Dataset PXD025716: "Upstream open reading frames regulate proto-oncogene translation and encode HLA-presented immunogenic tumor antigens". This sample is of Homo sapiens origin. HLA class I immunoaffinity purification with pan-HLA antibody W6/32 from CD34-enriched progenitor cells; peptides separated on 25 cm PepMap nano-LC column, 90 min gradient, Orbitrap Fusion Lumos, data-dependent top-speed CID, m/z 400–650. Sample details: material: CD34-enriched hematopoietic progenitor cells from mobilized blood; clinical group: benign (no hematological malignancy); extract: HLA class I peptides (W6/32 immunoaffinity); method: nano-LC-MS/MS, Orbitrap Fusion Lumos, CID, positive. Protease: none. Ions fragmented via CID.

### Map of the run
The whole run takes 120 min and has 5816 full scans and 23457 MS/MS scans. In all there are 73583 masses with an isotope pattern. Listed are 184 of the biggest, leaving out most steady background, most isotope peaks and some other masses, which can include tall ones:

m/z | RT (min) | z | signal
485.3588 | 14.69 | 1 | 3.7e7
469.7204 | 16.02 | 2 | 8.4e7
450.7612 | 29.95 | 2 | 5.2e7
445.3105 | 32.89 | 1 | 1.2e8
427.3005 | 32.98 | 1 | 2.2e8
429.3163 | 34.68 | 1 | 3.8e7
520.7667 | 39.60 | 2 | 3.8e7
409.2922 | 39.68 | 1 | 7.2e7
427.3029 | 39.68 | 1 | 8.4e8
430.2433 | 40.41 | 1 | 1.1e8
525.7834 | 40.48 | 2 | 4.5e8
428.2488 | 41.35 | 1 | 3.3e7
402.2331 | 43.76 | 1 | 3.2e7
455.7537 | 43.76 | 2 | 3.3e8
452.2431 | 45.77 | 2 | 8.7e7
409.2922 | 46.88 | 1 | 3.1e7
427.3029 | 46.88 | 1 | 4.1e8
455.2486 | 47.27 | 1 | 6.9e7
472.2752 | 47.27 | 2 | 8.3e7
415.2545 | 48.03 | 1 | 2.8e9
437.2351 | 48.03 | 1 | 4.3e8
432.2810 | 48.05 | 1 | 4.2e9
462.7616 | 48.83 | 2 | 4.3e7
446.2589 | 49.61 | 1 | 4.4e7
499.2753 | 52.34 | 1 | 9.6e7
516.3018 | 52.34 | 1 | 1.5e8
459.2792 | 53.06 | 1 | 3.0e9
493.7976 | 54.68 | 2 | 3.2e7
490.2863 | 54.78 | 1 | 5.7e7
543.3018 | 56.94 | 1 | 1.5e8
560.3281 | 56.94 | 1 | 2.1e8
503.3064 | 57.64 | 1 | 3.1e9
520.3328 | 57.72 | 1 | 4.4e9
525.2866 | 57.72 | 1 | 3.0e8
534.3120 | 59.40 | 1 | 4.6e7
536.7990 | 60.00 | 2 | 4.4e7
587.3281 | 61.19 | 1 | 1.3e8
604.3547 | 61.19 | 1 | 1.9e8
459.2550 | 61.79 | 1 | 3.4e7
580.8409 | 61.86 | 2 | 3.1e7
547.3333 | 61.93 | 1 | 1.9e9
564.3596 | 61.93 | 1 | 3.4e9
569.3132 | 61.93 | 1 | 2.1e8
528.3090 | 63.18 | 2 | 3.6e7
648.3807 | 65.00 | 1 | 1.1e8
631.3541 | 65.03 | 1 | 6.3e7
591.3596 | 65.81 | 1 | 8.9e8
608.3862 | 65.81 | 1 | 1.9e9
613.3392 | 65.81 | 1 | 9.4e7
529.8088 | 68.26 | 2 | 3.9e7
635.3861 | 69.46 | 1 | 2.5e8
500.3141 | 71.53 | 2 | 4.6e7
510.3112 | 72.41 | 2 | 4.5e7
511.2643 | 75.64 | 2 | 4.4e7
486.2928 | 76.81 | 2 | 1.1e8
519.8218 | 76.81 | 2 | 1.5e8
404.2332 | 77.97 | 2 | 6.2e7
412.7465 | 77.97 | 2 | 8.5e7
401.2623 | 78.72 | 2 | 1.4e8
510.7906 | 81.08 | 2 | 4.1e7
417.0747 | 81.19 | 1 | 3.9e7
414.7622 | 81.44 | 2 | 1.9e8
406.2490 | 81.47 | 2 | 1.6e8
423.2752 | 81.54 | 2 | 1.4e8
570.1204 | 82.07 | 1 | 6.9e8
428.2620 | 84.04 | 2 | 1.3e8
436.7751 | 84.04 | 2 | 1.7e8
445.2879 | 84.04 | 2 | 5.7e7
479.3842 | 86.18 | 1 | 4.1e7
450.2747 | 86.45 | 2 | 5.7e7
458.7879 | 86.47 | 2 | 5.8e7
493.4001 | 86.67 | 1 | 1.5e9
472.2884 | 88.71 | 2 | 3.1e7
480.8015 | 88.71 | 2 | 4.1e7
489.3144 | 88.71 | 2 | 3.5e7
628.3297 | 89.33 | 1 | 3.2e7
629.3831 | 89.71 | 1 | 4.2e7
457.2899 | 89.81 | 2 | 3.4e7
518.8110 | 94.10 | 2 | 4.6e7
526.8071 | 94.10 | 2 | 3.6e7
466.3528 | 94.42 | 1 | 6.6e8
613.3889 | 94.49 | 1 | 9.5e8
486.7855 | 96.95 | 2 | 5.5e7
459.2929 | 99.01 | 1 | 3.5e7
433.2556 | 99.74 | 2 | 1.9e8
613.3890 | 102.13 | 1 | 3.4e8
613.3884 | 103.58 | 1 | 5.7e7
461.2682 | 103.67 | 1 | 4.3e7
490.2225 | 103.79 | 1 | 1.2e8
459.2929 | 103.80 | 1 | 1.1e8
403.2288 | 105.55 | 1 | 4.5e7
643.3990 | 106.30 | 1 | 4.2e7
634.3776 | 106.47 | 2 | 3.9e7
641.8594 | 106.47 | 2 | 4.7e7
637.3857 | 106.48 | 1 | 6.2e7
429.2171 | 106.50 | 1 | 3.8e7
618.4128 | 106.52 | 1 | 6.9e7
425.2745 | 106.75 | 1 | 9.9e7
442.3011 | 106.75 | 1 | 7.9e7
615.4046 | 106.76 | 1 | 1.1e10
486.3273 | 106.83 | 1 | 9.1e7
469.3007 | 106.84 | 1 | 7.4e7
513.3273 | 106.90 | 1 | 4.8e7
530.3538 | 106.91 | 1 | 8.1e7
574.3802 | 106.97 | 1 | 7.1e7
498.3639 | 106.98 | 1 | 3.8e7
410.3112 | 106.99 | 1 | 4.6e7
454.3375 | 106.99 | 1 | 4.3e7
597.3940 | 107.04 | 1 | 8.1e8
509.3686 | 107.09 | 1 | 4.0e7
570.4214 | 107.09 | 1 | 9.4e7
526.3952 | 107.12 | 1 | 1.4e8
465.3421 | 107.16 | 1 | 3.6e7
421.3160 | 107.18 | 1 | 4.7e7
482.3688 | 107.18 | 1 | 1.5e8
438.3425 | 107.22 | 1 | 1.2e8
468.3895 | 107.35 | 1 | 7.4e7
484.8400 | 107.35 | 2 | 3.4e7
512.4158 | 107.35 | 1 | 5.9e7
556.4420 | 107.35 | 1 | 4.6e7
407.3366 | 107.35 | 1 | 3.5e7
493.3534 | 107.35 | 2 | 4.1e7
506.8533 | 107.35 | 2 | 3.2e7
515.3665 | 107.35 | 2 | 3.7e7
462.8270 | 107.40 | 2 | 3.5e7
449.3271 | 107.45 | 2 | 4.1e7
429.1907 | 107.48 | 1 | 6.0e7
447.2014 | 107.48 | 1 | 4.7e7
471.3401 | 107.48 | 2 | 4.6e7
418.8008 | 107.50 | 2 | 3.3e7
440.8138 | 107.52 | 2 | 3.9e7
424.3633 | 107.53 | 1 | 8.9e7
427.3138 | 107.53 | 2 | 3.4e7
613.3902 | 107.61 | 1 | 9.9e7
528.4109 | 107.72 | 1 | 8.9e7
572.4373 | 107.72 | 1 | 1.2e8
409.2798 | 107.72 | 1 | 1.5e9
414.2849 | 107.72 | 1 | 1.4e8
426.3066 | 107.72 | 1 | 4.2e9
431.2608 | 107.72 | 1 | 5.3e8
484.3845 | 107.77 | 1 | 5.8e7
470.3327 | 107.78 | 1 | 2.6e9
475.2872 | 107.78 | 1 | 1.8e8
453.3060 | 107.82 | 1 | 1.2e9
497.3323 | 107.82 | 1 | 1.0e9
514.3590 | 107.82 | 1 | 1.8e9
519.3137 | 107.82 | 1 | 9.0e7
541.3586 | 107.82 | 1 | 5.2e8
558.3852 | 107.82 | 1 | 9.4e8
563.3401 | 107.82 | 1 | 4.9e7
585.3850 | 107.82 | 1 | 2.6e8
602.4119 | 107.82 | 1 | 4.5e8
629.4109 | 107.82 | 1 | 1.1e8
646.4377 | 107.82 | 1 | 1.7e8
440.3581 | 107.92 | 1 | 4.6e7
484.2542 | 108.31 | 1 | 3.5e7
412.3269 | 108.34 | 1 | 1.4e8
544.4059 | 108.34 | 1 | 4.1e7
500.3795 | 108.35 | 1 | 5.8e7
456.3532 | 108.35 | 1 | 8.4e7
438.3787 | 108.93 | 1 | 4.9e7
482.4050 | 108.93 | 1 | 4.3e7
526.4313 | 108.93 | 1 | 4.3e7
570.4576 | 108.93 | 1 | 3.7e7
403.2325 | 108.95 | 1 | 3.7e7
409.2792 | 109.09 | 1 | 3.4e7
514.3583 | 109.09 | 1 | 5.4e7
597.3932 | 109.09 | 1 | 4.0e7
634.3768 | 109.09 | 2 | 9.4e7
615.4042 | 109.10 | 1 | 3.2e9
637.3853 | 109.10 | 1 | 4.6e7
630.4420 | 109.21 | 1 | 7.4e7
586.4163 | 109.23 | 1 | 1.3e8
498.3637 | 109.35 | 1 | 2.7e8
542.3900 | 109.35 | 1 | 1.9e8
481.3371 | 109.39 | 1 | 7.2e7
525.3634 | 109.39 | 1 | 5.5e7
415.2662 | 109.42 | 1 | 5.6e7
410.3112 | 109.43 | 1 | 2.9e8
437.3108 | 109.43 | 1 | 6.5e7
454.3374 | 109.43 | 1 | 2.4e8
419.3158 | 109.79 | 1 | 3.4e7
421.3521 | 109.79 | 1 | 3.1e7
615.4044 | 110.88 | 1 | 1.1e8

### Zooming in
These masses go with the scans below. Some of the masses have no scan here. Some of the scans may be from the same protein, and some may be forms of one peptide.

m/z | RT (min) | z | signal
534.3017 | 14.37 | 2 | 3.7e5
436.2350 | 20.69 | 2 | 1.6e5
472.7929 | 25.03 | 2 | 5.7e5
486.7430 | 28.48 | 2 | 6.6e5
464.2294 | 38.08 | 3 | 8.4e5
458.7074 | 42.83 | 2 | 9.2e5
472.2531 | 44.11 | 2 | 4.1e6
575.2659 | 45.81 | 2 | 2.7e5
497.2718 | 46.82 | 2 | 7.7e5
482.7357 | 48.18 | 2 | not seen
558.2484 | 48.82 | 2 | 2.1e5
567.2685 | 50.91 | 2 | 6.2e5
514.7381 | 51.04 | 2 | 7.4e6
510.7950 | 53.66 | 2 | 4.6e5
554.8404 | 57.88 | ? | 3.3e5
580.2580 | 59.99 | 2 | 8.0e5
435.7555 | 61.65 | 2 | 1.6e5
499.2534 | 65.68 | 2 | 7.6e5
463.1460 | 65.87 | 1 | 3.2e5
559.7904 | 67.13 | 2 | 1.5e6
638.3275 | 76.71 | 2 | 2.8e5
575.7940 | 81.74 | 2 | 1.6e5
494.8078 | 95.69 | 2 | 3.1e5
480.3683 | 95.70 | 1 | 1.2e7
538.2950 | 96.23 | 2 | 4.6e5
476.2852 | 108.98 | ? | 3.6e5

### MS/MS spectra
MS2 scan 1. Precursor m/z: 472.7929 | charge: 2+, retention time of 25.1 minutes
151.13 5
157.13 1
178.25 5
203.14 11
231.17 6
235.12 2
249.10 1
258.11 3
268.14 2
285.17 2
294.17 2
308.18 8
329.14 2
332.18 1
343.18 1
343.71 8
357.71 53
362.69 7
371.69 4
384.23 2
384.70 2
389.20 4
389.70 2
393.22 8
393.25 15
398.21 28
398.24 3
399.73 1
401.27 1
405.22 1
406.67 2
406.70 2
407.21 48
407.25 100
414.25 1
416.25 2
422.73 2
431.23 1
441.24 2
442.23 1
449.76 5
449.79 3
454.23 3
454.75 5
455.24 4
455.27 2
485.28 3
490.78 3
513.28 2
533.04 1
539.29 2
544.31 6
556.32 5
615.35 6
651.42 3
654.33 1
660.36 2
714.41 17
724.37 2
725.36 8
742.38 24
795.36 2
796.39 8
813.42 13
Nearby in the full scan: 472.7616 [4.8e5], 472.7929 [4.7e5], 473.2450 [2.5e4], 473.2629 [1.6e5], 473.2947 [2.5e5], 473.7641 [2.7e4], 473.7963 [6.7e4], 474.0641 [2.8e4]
Peak annotations: 231.17 (y2 +VL); 401.27 (y4 +AV); 651.42 (y6 +HI); 294.17 (b2 +HR); 431.23 (b3 +H); 544.31 (b4 +I); 615.35 (b5 +A); 308.18 (b5 2+); 714.41 (b6 +V); 357.71 (b6 2+); 407.25 (b7 2+ +V); 398.24 (b7-H2O 2+)
Shortlist:
1. HRHIAVVL: 99%
Likely interfering peptide: QRVTAGEAL (2+, m/z 472.76): 203.14 (y2); 285.17 (b2); 332.18 (y3); 384.23 (b3); 389.20 (y4); 485.28 (b4); 556.32 (b5); 660.36 (y7); 742.38 (b7); 813.42 (b8)

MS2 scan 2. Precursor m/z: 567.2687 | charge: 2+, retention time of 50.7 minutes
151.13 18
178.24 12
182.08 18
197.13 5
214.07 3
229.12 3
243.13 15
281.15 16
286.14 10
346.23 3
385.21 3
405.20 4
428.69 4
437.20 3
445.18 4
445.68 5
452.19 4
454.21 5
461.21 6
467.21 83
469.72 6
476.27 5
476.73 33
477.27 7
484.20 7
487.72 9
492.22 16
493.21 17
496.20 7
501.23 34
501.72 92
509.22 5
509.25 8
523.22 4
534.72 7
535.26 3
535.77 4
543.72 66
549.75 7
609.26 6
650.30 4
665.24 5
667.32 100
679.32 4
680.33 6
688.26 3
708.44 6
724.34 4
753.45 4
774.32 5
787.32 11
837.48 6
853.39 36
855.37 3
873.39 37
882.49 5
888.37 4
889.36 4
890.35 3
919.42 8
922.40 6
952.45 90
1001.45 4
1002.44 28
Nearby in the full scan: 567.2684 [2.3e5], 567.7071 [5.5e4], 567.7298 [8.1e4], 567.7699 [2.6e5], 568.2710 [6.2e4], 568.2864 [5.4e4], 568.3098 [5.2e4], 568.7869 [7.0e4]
Peak annotations: 182.08 (y1 +Y); 281.15 (y2 +V); 467.21 (y4 +GE); 680.33 (y6 +NV); 454.21 (b4); 667.32 (b6 +NV); 724.34 (b7 +G); 853.39 (b8 +E); 952.45 (b9 +V); 650.30 (b6-NH3); 286.14 (int. VGE); 385.21 (int. VGEV)
Shortlist:
1. MPPQNVGEVY: 99%

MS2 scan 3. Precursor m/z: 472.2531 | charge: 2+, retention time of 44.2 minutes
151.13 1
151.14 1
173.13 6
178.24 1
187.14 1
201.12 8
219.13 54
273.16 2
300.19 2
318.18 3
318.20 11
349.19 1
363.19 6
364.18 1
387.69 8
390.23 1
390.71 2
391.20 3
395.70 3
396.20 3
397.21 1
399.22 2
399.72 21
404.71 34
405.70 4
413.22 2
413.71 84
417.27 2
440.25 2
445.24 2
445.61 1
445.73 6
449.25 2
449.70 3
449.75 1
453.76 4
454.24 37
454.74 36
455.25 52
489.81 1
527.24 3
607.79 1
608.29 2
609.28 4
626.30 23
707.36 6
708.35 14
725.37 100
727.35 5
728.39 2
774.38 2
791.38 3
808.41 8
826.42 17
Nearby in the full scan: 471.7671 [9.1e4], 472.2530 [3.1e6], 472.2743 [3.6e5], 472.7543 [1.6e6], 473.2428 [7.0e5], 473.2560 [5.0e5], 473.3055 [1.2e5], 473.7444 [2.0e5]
Peak annotations: 219.13 (y2 +TV); 318.20 (y3 +V); 417.27 (y4 +V); 527.24 (b5); 626.30 (b6 +V); 725.37 (b7 +V); 363.19 (b7 2+); 826.42 (b8 +T); 413.71 (b8 2+); 201.12 (y2-H2O); 300.19 (y3-H2O); 399.22 (y8-H2O 2+); 608.29 (b6-H2O); 609.28 (b6-NH3); 707.36 (b7-H2O); 708.35 (b7-NH3); 808.41 (b8-H2O); 404.71 (b8-H2O 2+)
Shortlist:
1. QHGGFVVTV: 99%

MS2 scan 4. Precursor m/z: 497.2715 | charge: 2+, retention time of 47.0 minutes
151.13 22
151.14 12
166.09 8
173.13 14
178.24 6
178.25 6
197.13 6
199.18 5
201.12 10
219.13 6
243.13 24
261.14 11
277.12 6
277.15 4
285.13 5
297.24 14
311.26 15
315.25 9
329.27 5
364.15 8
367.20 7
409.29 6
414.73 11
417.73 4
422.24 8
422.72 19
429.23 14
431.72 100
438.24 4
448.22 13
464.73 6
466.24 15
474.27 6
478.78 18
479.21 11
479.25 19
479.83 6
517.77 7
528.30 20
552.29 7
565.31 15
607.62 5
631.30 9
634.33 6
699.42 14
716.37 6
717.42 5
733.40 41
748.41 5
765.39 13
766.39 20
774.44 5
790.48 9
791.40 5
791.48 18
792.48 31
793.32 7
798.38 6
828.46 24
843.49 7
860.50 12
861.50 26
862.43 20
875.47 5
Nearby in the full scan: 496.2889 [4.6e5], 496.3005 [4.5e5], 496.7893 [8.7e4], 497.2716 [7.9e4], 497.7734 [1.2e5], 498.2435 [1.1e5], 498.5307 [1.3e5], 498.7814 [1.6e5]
Peak annotations: 261.14 (y2 +EL); 528.30 (y5 +PAV); 466.24 (b4); 634.33 (b6 +PA); 733.40 (b7 +V); 367.20 (b7 2+); 862.43 (b8 +E); 431.72 (b8 2+); 243.13 (y2-H2O); 716.37 (b7-NH3); 422.72 (b8-H2O 2+)
Shortlist:
1. QHSIPAVEL: 95%

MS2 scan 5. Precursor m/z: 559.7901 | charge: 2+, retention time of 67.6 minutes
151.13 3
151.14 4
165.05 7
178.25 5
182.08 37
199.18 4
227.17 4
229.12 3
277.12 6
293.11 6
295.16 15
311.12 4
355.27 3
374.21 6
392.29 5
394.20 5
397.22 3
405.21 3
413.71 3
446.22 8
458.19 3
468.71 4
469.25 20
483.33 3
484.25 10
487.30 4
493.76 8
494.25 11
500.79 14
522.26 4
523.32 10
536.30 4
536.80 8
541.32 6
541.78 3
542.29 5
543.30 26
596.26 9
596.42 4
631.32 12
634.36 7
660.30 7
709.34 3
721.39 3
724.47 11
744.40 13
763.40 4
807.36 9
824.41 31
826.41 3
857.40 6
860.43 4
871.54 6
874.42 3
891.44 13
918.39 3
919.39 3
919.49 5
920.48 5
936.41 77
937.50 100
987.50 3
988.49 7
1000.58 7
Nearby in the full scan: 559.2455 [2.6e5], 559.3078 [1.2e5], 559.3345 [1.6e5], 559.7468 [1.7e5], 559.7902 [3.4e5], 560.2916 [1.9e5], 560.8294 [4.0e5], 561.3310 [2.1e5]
Peak annotations: 182.08 (y1 +Y); 295.16 (y2 +L); 596.26 (y5 +DGE); 709.34 (y6 +I); 523.32 (b5); 824.41 (b8 +DGE); 937.50 (b9 +L); 919.49 (b9-H2O)
Shortlist:
1. QPAIIDGELY: 90%
Likely interfering peptide: QPGTFEFEY (2+, m/z 559.25): 311.12 (y2); 458.19 (y3); 660.30 (b6); 807.36 (b7); 936.41 (b8)

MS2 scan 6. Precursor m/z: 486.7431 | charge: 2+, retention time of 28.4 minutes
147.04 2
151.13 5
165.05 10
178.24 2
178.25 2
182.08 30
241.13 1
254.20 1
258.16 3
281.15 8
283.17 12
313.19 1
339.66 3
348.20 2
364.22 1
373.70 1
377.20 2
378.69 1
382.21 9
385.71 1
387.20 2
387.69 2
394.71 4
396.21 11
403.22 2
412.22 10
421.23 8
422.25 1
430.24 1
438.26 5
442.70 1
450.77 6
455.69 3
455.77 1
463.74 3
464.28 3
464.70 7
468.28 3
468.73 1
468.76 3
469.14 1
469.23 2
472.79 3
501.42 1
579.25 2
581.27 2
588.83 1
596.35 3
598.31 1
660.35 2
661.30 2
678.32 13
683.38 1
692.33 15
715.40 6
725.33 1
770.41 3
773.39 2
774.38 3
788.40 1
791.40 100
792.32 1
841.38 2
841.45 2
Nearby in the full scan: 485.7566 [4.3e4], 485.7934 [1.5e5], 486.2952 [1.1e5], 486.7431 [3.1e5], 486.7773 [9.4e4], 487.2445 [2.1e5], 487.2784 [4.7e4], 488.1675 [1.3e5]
Peak annotations: 182.08 (y1 +Y); 281.15 (y2 +V); 348.20 (b3 +IPH); 692.33 (b6 +ESQ); 791.40 (b7 +V); 396.21 (b7 2+); 841.38 (y7-H2O); 773.39 (b7-H2O); 774.38 (b7-NH3); 387.20 (b7-H2O 2+); 387.69 (b7-NH3 2+); 579.25 (int. PHESQ); 678.32 (int. PHESQV)
Shortlist:
1. IPHESQVY: 80%
2. TRESAFVY: 10%
Different peptides fit this precursor.

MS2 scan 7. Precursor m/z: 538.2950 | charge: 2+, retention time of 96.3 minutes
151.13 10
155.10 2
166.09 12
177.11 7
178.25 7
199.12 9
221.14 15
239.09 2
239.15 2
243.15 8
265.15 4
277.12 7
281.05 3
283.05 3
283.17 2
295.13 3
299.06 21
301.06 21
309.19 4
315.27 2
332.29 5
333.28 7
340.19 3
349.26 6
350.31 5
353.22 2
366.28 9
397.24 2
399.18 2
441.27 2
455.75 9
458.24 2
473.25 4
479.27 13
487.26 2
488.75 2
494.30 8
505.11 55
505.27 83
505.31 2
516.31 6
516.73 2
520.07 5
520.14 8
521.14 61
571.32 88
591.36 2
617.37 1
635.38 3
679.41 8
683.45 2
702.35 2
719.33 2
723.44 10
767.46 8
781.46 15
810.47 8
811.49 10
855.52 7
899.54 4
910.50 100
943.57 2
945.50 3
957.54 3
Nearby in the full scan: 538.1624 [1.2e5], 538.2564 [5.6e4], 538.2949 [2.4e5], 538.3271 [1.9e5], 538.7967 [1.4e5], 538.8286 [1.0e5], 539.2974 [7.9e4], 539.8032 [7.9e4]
Peak annotations: 166.09 (y1 +F); 295.13 (y2 +E); 505.27 (y4 +PL); 458.24 (b4); 571.32 (b5 +I); 781.46 (b7 +PL); 910.50 (b8 +E); 277.12 (y2-H2O); 487.26 (y4-H2O); 340.19 (int. PLE)
Shortlist:
1. VPFNIPLEF: 99%

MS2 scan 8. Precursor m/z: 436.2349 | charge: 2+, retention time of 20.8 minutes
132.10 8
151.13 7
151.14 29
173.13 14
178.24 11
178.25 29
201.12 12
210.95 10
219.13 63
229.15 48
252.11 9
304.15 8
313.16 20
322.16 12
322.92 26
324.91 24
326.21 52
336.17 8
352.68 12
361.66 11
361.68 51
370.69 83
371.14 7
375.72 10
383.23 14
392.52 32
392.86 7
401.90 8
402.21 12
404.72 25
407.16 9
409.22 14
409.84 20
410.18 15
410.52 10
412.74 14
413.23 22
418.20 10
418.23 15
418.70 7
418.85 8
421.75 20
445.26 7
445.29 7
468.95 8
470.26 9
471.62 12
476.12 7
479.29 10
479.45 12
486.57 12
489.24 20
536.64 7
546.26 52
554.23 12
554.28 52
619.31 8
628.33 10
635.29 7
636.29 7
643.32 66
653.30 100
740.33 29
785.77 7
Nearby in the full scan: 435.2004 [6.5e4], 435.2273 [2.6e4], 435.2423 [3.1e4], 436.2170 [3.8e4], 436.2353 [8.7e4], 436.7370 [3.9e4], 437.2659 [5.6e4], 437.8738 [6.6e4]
Peak annotations: 132.10 (y1 +L); 229.15 (y2 +P); 326.21 (y3 +P); 383.23 (y4 +G); 470.26 (y5 +S); 628.33 (y7 +GT); 402.21 (b4); 489.24 (b5 +S); 546.26 (b6 +G); 643.32 (b7 +P); 322.16 (b7 2+); 370.69 (b8 2+ +P); 313.16 (b7-H2O 2+); 361.68 (b8-H2O 2+)
Shortlist:
1. SRGTSGPPL: 99%

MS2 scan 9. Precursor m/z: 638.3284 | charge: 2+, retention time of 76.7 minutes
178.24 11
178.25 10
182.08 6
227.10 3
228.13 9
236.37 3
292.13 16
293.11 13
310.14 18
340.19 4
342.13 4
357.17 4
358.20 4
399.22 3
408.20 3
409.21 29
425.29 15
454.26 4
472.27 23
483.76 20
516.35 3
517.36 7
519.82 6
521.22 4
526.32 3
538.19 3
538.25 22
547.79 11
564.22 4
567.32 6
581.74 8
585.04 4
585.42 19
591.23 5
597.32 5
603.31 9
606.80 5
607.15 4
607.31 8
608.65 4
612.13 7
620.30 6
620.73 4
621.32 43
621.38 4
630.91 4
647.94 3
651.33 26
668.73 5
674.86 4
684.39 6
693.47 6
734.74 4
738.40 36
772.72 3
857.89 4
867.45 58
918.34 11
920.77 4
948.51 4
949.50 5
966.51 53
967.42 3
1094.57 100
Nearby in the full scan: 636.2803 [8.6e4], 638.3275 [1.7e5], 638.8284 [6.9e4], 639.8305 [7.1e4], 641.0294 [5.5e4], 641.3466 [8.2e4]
Peak annotations: 182.08 (y1 +Y); 310.14 (y2 +Q); 409.21 (y3 +V); 538.25 (y4 +E); 651.33 (y5 +L); 340.19 (b3 +LPE); 738.40 (b7); 867.45 (b8 +E); 966.51 (b9 +V); 1094.57 (b10 +Q); 292.13 (y2-H2O); 293.11 (y2-NH3); 521.22 (y4-NH3); 607.31 (b6-H2O); 948.51 (b9-H2O); 227.10 (int. PE); 228.13 (int. VQ); 342.13 (int. PED); 357.17 (int. EVQ); 399.22 (int. DGLL)
Shortlist:
1. LPEDGLLEVQY: 99%

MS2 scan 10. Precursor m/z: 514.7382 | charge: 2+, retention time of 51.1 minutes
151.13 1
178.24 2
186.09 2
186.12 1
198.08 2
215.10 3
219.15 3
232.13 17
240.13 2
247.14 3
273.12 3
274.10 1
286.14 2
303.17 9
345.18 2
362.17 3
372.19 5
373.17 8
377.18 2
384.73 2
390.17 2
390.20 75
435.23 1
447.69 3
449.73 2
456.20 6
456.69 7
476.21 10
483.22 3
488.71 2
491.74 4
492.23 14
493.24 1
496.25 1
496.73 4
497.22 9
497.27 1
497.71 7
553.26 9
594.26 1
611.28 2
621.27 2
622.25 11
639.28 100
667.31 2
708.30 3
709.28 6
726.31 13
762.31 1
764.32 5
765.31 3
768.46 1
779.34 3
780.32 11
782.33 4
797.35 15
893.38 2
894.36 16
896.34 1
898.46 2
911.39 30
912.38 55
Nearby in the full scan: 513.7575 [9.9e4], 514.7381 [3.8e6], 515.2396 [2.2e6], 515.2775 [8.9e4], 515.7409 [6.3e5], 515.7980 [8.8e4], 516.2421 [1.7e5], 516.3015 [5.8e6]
Peak annotations: 232.13 (y2 +NV); 303.17 (y3 +A); 390.20 (y4 +S); 553.26 (y5 +Y); 667.31 (y6 +N); 782.33 (y7 +D); 247.14 (b2 +VF); 362.17 (b3 +D); 476.21 (b4 +N); 639.28 (b5 +Y); 726.31 (b6 +S); 797.35 (b7 +A); 911.39 (b8 +N); 215.10 (y2-NH3); 286.14 (y3-NH3); 372.19 (y4-H2O); 373.17 (y4-NH3); 764.32 (y7-H2O); 765.31 (y7-NH3); 912.38 (y8-NH3); 621.27 (b5-H2O); 622.25 (b5-NH3); 708.30 (b6-H2O); 709.28 (b6-NH3); 779.34 (b7-H2O); 780.32 (b7-NH3); 893.38 (b8-H2O); 894.36 (b8-NH3); 219.15 (a2); 611.28 (a5); 186.09 (int. AN); 273.12 (int. SAN)
Shortlist:
1. VFDNYSANV: 99%

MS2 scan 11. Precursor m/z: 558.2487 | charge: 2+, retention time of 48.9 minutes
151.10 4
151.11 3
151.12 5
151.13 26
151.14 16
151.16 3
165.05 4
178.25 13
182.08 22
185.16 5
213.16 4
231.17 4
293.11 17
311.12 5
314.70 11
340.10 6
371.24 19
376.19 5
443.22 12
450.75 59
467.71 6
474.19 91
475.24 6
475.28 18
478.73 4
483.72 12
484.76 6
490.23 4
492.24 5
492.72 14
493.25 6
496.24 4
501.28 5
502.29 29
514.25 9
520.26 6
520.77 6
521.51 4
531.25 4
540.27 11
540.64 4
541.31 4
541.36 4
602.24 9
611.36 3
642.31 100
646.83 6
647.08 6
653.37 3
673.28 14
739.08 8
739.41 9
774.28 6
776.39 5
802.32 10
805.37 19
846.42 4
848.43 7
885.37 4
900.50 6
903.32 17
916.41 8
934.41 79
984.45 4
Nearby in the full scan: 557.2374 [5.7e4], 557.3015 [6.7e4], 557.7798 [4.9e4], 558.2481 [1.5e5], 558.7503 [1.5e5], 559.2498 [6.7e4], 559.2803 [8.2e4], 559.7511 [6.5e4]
Peak annotations: 182.08 (y1 +Y); 311.12 (y2 +E); 474.19 (y3 +Y); 602.24 (y4 +Q); 673.28 (y5 +A); 802.32 (y6 +E); 443.22 (b4); 514.25 (b5 +A); 642.31 (b6 +Q); 805.37 (b7 +Y); 934.41 (b8 +E); 293.11 (y2-H2O); 496.24 (b5-H2O); 916.41 (b8-H2O)
Shortlist:
1. EAIEAQYEY: 99%

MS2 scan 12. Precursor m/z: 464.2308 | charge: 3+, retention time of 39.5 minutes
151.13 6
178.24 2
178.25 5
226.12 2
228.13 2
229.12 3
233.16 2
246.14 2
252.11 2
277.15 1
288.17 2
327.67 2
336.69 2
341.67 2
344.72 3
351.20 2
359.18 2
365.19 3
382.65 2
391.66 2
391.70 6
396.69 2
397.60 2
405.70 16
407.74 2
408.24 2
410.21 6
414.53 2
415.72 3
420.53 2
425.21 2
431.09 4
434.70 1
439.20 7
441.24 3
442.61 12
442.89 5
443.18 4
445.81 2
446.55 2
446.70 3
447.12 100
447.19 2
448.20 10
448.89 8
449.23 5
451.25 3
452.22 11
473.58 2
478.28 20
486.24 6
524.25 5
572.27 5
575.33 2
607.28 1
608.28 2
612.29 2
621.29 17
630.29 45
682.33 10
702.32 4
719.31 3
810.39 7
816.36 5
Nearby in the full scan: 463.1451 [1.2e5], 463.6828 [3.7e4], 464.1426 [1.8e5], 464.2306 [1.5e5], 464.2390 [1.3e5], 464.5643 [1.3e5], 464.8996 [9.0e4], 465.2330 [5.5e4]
Peak annotations: 572.27 (y5); 719.31 (y6 +M(+15.99)); 816.36 (y7 +P); 252.11 (b2 +NH); 365.19 (b3 +I); 478.28 (b4 +L); 575.33 (b5 +P); 288.17 (b5 2+); 336.69 (b6 2+ +P); 410.21 (b7 2+ +M(+15.99)); 630.29 (b11 2+); 448.20 (y8-H2O 2+); 621.29 (b11-H2O 2+); 442.89 (precursor-CH4SO 3+)
Shortlist:
1. NHILPPM(+15.99)DHSTI: 99%

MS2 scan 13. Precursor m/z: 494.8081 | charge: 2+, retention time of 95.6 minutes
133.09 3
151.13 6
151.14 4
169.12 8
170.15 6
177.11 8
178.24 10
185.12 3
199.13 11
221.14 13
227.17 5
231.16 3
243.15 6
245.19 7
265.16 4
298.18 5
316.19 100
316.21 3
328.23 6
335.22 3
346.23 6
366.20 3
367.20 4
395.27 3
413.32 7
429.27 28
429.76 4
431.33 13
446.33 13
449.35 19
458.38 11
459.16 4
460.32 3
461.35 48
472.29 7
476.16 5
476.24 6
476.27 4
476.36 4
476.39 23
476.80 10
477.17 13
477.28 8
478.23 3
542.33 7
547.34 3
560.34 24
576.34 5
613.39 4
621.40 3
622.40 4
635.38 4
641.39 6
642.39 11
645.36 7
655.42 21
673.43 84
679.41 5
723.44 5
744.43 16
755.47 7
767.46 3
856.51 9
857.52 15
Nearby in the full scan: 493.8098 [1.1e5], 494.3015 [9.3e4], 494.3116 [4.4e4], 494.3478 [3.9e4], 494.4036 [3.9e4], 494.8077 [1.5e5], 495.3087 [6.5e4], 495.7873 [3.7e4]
Peak annotations: 316.19 (y3 +PSL); 429.27 (y4 +I); 576.34 (y5 +F); 227.17 (b2 +IL); 560.34 (b5 +SVF); 673.43 (b6 +I); 857.52 (b8 +PS); 298.18 (y3-H2O); 744.43 (y7-H2O); 395.27 (b4-H2O); 542.33 (b5-H2O); 655.42 (b6-H2O)
Shortlist:
1. ILSVFIPSL: 99%

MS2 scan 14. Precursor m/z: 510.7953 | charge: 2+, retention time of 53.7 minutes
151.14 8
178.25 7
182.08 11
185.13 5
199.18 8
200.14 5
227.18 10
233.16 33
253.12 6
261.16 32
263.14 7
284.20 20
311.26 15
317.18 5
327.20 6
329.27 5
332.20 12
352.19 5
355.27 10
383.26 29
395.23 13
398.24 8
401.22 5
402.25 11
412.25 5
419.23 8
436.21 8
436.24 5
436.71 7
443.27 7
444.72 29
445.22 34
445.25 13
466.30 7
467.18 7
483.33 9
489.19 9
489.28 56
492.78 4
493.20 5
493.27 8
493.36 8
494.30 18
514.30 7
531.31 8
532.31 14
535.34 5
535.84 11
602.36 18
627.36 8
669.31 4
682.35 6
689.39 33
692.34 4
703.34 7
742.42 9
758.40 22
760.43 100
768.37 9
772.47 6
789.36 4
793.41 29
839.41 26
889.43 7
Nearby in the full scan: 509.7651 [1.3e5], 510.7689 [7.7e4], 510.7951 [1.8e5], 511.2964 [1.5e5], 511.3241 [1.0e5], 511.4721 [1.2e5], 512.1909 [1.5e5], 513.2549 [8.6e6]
Peak annotations: 402.25 (y3 +NRL); 489.28 (y4 +S); 602.36 (y5 +L); 689.39 (y6 +S); 760.43 (y7 +A); 261.16 (b2 +FL); 332.20 (b3 +A); 419.23 (b4 +S); 532.31 (b5 +L); 445.25 (b8 2+ +SNR); 742.42 (y7-H2O); 401.22 (b4-H2O); 514.30 (b5-H2O); 436.24 (b8-H2O 2+); 233.16 (a2); 185.13 (int. LA)
Shortlist:
1. FLASLSNRL: 99%

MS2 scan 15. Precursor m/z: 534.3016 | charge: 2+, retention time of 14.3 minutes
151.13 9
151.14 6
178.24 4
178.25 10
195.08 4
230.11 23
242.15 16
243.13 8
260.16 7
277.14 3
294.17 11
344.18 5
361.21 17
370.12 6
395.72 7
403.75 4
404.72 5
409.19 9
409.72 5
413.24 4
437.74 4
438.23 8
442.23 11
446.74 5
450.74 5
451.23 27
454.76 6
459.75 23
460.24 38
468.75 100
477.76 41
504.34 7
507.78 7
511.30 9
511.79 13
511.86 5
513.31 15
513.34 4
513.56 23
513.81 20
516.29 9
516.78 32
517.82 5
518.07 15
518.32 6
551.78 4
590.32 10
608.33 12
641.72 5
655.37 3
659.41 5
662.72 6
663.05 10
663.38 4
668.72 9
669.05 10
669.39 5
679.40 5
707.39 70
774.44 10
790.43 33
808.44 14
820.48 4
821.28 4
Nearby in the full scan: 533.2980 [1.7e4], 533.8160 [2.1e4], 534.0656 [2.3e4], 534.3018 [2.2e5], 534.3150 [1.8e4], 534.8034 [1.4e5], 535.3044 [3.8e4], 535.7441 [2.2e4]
Peak annotations: 260.16 (y2 +QL); 361.21 (y3 +T); 659.41 (y6 +KAV); 774.44 (y7 +D); 294.17 (b2 +HR); 409.19 (b3 +D); 608.33 (b5 +KA); 707.39 (b6 +V); 808.44 (b7 +T); 404.72 (b7 2+); 468.75 (b8 2+ +Q); 242.15 (y2-H2O); 243.13 (y2-NH3); 344.18 (y3-NH3); 277.14 (b2-NH3); 590.32 (b5-H2O); 790.43 (b7-H2O); 395.72 (b7-H2O 2+); 459.75 (b8-H2O 2+); 460.24 (b8-NH3 2+); 679.40 (a6); 230.11 (int. TQ)
Shortlist:
1. HRDKAVTQL: 99%

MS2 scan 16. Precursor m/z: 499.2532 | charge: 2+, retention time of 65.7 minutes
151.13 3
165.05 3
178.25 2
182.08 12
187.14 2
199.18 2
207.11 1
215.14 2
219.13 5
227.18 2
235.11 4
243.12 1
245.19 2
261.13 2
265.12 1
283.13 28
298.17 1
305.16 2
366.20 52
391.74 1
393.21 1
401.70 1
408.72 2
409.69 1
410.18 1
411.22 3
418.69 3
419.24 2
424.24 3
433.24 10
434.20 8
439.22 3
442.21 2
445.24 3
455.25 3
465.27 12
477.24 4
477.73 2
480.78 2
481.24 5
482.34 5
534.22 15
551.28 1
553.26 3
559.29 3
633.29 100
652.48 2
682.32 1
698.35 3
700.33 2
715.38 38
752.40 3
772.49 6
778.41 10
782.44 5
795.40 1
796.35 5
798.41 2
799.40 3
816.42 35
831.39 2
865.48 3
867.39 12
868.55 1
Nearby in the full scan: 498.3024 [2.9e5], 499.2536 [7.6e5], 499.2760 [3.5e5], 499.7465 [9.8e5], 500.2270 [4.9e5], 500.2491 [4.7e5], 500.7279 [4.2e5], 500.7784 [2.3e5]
Peak annotations: 182.08 (y1 +Y); 283.13 (y2 +T); 439.22 (y4 +GV); 553.26 (y5 +N); 700.33 (y6 +F); 298.17 (b3 +SPL); 445.24 (b4 +F); 559.29 (b5 +N); 715.38 (b7 +GV); 816.42 (b8 +T); 265.12 (y2-H2O); 682.32 (y6-H2O); 795.40 (y7-H2O); 698.35 (b7-NH3); 798.41 (b8-H2O); 799.40 (b8-NH3)
Shortlist:
1. SPLFNGVTY: 99%
Likely interfering peptide: TAM(+15.99)DVVYAL (2+, m/z 499.75): 366.20 (y3); 465.27 (y4); 534.22 (b5); 633.29 (b6); 796.35 (b7); 867.39 (b8)

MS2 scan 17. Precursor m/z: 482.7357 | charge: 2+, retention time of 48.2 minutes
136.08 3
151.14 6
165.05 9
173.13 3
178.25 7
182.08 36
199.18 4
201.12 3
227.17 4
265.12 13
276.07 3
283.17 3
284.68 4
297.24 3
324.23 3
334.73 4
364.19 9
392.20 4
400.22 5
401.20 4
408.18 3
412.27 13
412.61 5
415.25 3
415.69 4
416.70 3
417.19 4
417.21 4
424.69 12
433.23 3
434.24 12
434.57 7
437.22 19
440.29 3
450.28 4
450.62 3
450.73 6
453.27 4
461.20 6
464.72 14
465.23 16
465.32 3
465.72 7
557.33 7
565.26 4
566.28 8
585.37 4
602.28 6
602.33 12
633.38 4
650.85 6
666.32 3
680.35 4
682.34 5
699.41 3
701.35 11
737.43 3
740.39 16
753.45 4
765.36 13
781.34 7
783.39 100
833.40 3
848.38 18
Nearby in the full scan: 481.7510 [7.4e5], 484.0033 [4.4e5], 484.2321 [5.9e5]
Peak annotations: 182.08 (y1 +Y); 324.23 (b3 +LPI); 453.27 (b4 +E); 682.34 (b6 +ND); 783.39 (b7 +T); 265.12 (y2-H2O); 136.08 (immonium Y)
Shortlist:
1. LPIENDTY: 98%
Likely interfering peptide: ALDTSNVM(+15.99)V (2+, m/z 483.23): 364.19 (y3); 401.20 (b4); 565.26 (y5); 602.28 (b6); 666.32 (y6); 701.35 (b7); 781.34 (y7); 848.38 (b8)

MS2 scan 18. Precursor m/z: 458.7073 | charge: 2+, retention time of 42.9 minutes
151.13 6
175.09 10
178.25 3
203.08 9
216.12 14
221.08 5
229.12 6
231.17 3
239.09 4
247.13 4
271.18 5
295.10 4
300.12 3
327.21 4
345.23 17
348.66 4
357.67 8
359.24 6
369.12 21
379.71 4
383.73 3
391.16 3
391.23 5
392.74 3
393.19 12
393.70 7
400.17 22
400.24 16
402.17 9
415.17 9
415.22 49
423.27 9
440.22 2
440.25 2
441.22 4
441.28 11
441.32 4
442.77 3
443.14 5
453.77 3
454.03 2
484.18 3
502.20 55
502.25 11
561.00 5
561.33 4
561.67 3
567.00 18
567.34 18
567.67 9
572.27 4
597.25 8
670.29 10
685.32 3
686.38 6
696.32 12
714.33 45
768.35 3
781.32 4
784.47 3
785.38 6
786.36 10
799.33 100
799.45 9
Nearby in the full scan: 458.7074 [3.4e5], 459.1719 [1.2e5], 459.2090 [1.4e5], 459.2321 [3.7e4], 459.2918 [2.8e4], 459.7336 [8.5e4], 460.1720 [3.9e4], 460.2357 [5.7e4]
Peak annotations: 247.13 (y2 +EV); 415.22 (y4 +PA); 502.25 (y5 +S); 714.33 (y7 +PD); 203.08 (b2 +AM); 415.17 (b4 +PD); 502.20 (b5 +S); 670.29 (b7 +PA); 799.33 (b8 +E); 229.12 (y2-H2O); 696.32 (y7-H2O); 484.18 (b5-H2O); 781.32 (b8-H2O); 175.09 (a2); 300.12 (int. PDS); 597.25 (int. PDSPAE)
Shortlist:
1. AMPDSPAEV: 99%

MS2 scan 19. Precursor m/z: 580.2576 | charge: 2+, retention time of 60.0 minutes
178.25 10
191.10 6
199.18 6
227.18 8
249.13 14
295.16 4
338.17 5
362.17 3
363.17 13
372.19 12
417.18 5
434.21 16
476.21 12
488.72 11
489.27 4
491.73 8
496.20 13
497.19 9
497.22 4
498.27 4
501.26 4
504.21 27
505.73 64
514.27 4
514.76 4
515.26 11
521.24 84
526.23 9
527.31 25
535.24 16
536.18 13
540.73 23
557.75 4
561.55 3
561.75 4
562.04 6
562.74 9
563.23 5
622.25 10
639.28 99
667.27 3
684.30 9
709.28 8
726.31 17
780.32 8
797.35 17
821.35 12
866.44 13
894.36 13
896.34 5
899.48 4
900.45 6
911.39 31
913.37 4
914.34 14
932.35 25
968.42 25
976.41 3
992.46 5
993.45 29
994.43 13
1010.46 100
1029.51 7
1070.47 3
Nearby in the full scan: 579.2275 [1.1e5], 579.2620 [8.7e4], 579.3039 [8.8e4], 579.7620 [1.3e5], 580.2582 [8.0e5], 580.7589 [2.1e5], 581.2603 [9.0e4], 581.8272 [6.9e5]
Against scan 10, this peptide measures about 131.04 Da heavier. Shared peaks include that scan's b3, b4, b5, b6, b7 and b8. Moved by the same mass: scan 10's y2 to 363.17 (y3 here), y3 to 434.21 (y4 here), y4 to 521.24 (y5 here), y5 to 684.30 (y6 here), y7 to 913.37 (y8 here).
Peak annotations: 249.13 (y2 +VM); 363.17 (y3 +N); 434.21 (y4 +A); 521.24 (y5 +S); 684.30 (y6 +Y); 913.37 (y8 +DN); 362.17 (b3 +VFD); 476.21 (b4 +N); 639.28 (b5 +Y); 726.31 (b6 +S); 797.35 (b7 +A); 911.39 (b8 +N); 1010.46 (b9 +V); 417.18 (y4-NH3); 504.21 (y5-NH3); 667.27 (y6-NH3); 896.34 (y8-NH3); 622.25 (b5-NH3); 709.28 (b6-NH3); 780.32 (b7-NH3); 894.36 (b8-NH3); 992.46 (b9-H2O); 372.19 (int. SANV)
Shortlist:
1. VFDNYSANVM: 99%

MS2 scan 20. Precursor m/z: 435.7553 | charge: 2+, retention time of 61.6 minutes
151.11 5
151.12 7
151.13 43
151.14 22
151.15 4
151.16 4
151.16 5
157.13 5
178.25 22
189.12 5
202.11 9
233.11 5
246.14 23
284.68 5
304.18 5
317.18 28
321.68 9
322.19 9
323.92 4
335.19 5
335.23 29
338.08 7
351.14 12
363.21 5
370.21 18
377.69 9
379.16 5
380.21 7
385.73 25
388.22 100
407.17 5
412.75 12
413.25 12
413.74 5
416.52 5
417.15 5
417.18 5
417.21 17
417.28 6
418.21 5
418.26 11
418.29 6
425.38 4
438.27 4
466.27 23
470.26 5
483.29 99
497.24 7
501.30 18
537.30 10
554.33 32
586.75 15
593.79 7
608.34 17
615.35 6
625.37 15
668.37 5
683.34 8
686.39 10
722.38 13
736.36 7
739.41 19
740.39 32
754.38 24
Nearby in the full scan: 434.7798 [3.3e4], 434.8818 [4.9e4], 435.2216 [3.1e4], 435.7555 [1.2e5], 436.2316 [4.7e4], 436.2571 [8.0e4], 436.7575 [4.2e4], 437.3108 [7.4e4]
Peak annotations: 246.14 (y2 +NI); 317.18 (y3 +A); 388.22 (y4 +A); 501.30 (y5 +I); 615.35 (y6 +N); 686.39 (y7 +A); 370.21 (b4); 483.29 (b5 +I); 554.33 (b6 +A); 625.37 (b7 +A); 739.41 (b8 +N); 466.27 (b5-NH3); 537.30 (b6-NH3); 608.34 (b7-NH3); 722.38 (b8-NH3); 157.13 (a2)
Shortlist:
1. ALANIAANI: 90%
2. QLQLAANL: 10%
Different peptides fit this precursor.

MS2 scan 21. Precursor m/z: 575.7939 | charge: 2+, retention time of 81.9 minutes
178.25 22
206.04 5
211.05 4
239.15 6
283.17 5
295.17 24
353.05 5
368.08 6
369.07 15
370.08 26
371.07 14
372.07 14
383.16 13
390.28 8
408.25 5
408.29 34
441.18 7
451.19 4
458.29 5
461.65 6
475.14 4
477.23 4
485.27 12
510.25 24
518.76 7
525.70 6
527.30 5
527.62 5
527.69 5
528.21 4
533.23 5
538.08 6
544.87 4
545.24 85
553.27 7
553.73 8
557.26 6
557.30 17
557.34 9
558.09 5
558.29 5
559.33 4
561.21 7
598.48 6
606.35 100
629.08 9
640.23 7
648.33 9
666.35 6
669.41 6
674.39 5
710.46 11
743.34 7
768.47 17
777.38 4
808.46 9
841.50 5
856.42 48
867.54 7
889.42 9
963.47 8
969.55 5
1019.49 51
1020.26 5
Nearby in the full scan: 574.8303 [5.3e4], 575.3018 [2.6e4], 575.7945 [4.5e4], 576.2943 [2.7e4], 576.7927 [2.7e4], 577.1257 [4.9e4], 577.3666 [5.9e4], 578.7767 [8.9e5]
Peak annotations: 295.17 (y2 +YL); 408.25 (y3 +L); 606.35 (y5 +PT); 545.24 (b5); 743.34 (b7 +PT); 856.42 (b8 +L); 1019.49 (b9 +Y); 528.21 (b5-NH3)
Shortlist:
1. ALMDNPTLYL: 90%

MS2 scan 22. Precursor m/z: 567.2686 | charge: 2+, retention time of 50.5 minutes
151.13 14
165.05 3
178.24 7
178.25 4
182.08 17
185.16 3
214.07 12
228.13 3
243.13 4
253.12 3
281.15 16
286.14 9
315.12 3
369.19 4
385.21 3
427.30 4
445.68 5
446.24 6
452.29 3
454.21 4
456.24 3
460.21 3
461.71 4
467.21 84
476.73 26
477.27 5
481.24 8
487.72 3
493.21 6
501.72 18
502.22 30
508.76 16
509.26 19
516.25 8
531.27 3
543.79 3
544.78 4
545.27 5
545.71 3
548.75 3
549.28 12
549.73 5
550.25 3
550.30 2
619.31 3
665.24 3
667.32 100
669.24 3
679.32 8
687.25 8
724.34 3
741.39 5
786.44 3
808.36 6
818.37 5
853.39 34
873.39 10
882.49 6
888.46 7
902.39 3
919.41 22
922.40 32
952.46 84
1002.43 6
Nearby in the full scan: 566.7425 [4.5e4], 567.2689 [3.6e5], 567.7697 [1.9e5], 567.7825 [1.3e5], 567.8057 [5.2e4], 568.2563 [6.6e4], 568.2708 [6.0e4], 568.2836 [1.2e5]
The same precursor as scan 2 and at about the same time. Shared peaks include scan 2's b4, b6, b7, b8, b9, y1, y2 and y4.
Peak annotations: 182.08 (y1 +Y); 281.15 (y2 +V); 467.21 (y4 +GE); 454.21 (b4); 667.32 (b6 +NV); 724.34 (b7 +G); 853.39 (b8 +E); 952.46 (b9 +V); 286.14 (int. VGE); 385.21 (int. VGEV)
Shortlist:
1. MPPQNVGEVY: 99%

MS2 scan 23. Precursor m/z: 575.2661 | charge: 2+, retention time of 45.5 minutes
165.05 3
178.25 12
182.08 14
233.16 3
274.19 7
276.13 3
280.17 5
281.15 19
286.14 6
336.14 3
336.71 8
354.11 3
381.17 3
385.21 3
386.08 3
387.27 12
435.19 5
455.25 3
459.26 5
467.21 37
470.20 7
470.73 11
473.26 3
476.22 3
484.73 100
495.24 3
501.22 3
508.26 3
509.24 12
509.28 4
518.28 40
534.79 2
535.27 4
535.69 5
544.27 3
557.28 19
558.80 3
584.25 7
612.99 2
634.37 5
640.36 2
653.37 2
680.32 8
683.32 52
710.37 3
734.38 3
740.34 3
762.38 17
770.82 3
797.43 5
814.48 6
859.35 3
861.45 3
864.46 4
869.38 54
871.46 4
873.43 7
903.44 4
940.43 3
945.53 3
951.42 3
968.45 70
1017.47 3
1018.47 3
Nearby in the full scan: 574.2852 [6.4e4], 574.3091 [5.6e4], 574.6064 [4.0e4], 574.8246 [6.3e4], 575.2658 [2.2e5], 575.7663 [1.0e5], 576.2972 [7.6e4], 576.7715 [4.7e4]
Compared with scan 2, the neutral mass is about 15.99 Da heavier. Shared peaks include that scan's y1, y2, y4 and y6. Moved by the same mass: that scan's b4 to 470.20, b6 to 683.32, b7 to 740.34, b8 to 869.38, b9 to 968.45.
Peak annotations: 182.08 (y1 +Y); 281.15 (y2 +V); 467.21 (y4 +GE); 680.32 (y6 +NV); 470.20 (b4); 584.25 (b5 +N); 683.32 (b6 +V); 740.34 (b7 +G); 869.38 (b8 +E); 968.45 (b9 +V); 951.42 (b9-NH3); 286.14 (int. VGE); 385.21 (int. VGEV)
Shortlist:
1. M(+15.99)PPQNVGEVY: 99%

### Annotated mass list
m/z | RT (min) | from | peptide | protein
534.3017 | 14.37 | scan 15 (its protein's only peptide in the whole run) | HRDKAVTQL | SEPSECS (rests on one peptide)
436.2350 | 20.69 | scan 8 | SRGTSGPPL | SPN
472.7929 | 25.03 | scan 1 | HRHIAVVL | STXBP3
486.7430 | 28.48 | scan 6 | IPHESQVY (uncertain) | STXBP3, if the peptide is right
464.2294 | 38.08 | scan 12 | NHILPPM(+15.99)DHSTI | CNN2
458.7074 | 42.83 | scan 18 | AMPDSPAEV | CBFA2T3
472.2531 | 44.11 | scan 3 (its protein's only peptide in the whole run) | QHGGFVVTV | HMG20B (rests on one peptide)
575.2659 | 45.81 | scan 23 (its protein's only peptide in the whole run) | M(+15.99)PPQNVGEVY | ADSS2 (rests on one peptide)
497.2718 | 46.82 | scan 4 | QHSIPAVEL | TAF1
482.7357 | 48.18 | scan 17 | LPIENDTY | STXBP3
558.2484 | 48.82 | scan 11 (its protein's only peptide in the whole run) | EAIEAQYEY | ISYNA1 (rests on one peptide)
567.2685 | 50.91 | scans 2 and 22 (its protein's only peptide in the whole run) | MPPQNVGEVY | ADSS2 (rests on one peptide)
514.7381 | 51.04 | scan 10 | VFDNYSANV | RAC2 (or a close relative)
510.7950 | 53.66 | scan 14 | FLASLSNRL | PI4KA
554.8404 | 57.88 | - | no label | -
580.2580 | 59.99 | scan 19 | VFDNYSANVM | RAC2 (or a close relative)
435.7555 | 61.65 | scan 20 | ALANIAANI | PI4KA
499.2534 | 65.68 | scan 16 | SPLFNGVTY | PI4KA
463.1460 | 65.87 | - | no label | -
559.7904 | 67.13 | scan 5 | QPAIIDGELY | NUDC
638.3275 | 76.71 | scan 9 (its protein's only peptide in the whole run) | LPEDGLLEVQY | NME7 (rests on one peptide)
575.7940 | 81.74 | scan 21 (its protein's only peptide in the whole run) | ALMDNPTLYL | TAF6 (rests on one peptide)
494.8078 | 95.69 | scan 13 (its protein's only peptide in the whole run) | ILSVFIPSL | PIGF (rests on one peptide)
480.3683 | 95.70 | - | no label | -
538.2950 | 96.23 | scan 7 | VPFNIPLEF | SMCHD1
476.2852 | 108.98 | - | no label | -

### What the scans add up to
- Scans 1 and 17: 2 peptides of Syntaxin-binding protein 3 (STXBP3, O00186). These scans cover residues 262-269 and 294-301 of its 592 residues. Scan 6 may belong here too.
- Scans 10 and 19: 2 peptides of Ras-related C3 botulinum toxin substrate 2 (RAC2, P15153). These scans cover residues 36-45 of its 192 residues. Each could also come from a close relative.
- Scans 14, 16 and 20: 3 peptides of Phosphatidylinositol 4-kinase alpha (PI4KA, P42356). These scans cover residues 311-319, 591-599 and 712-720 of its 2102 residues.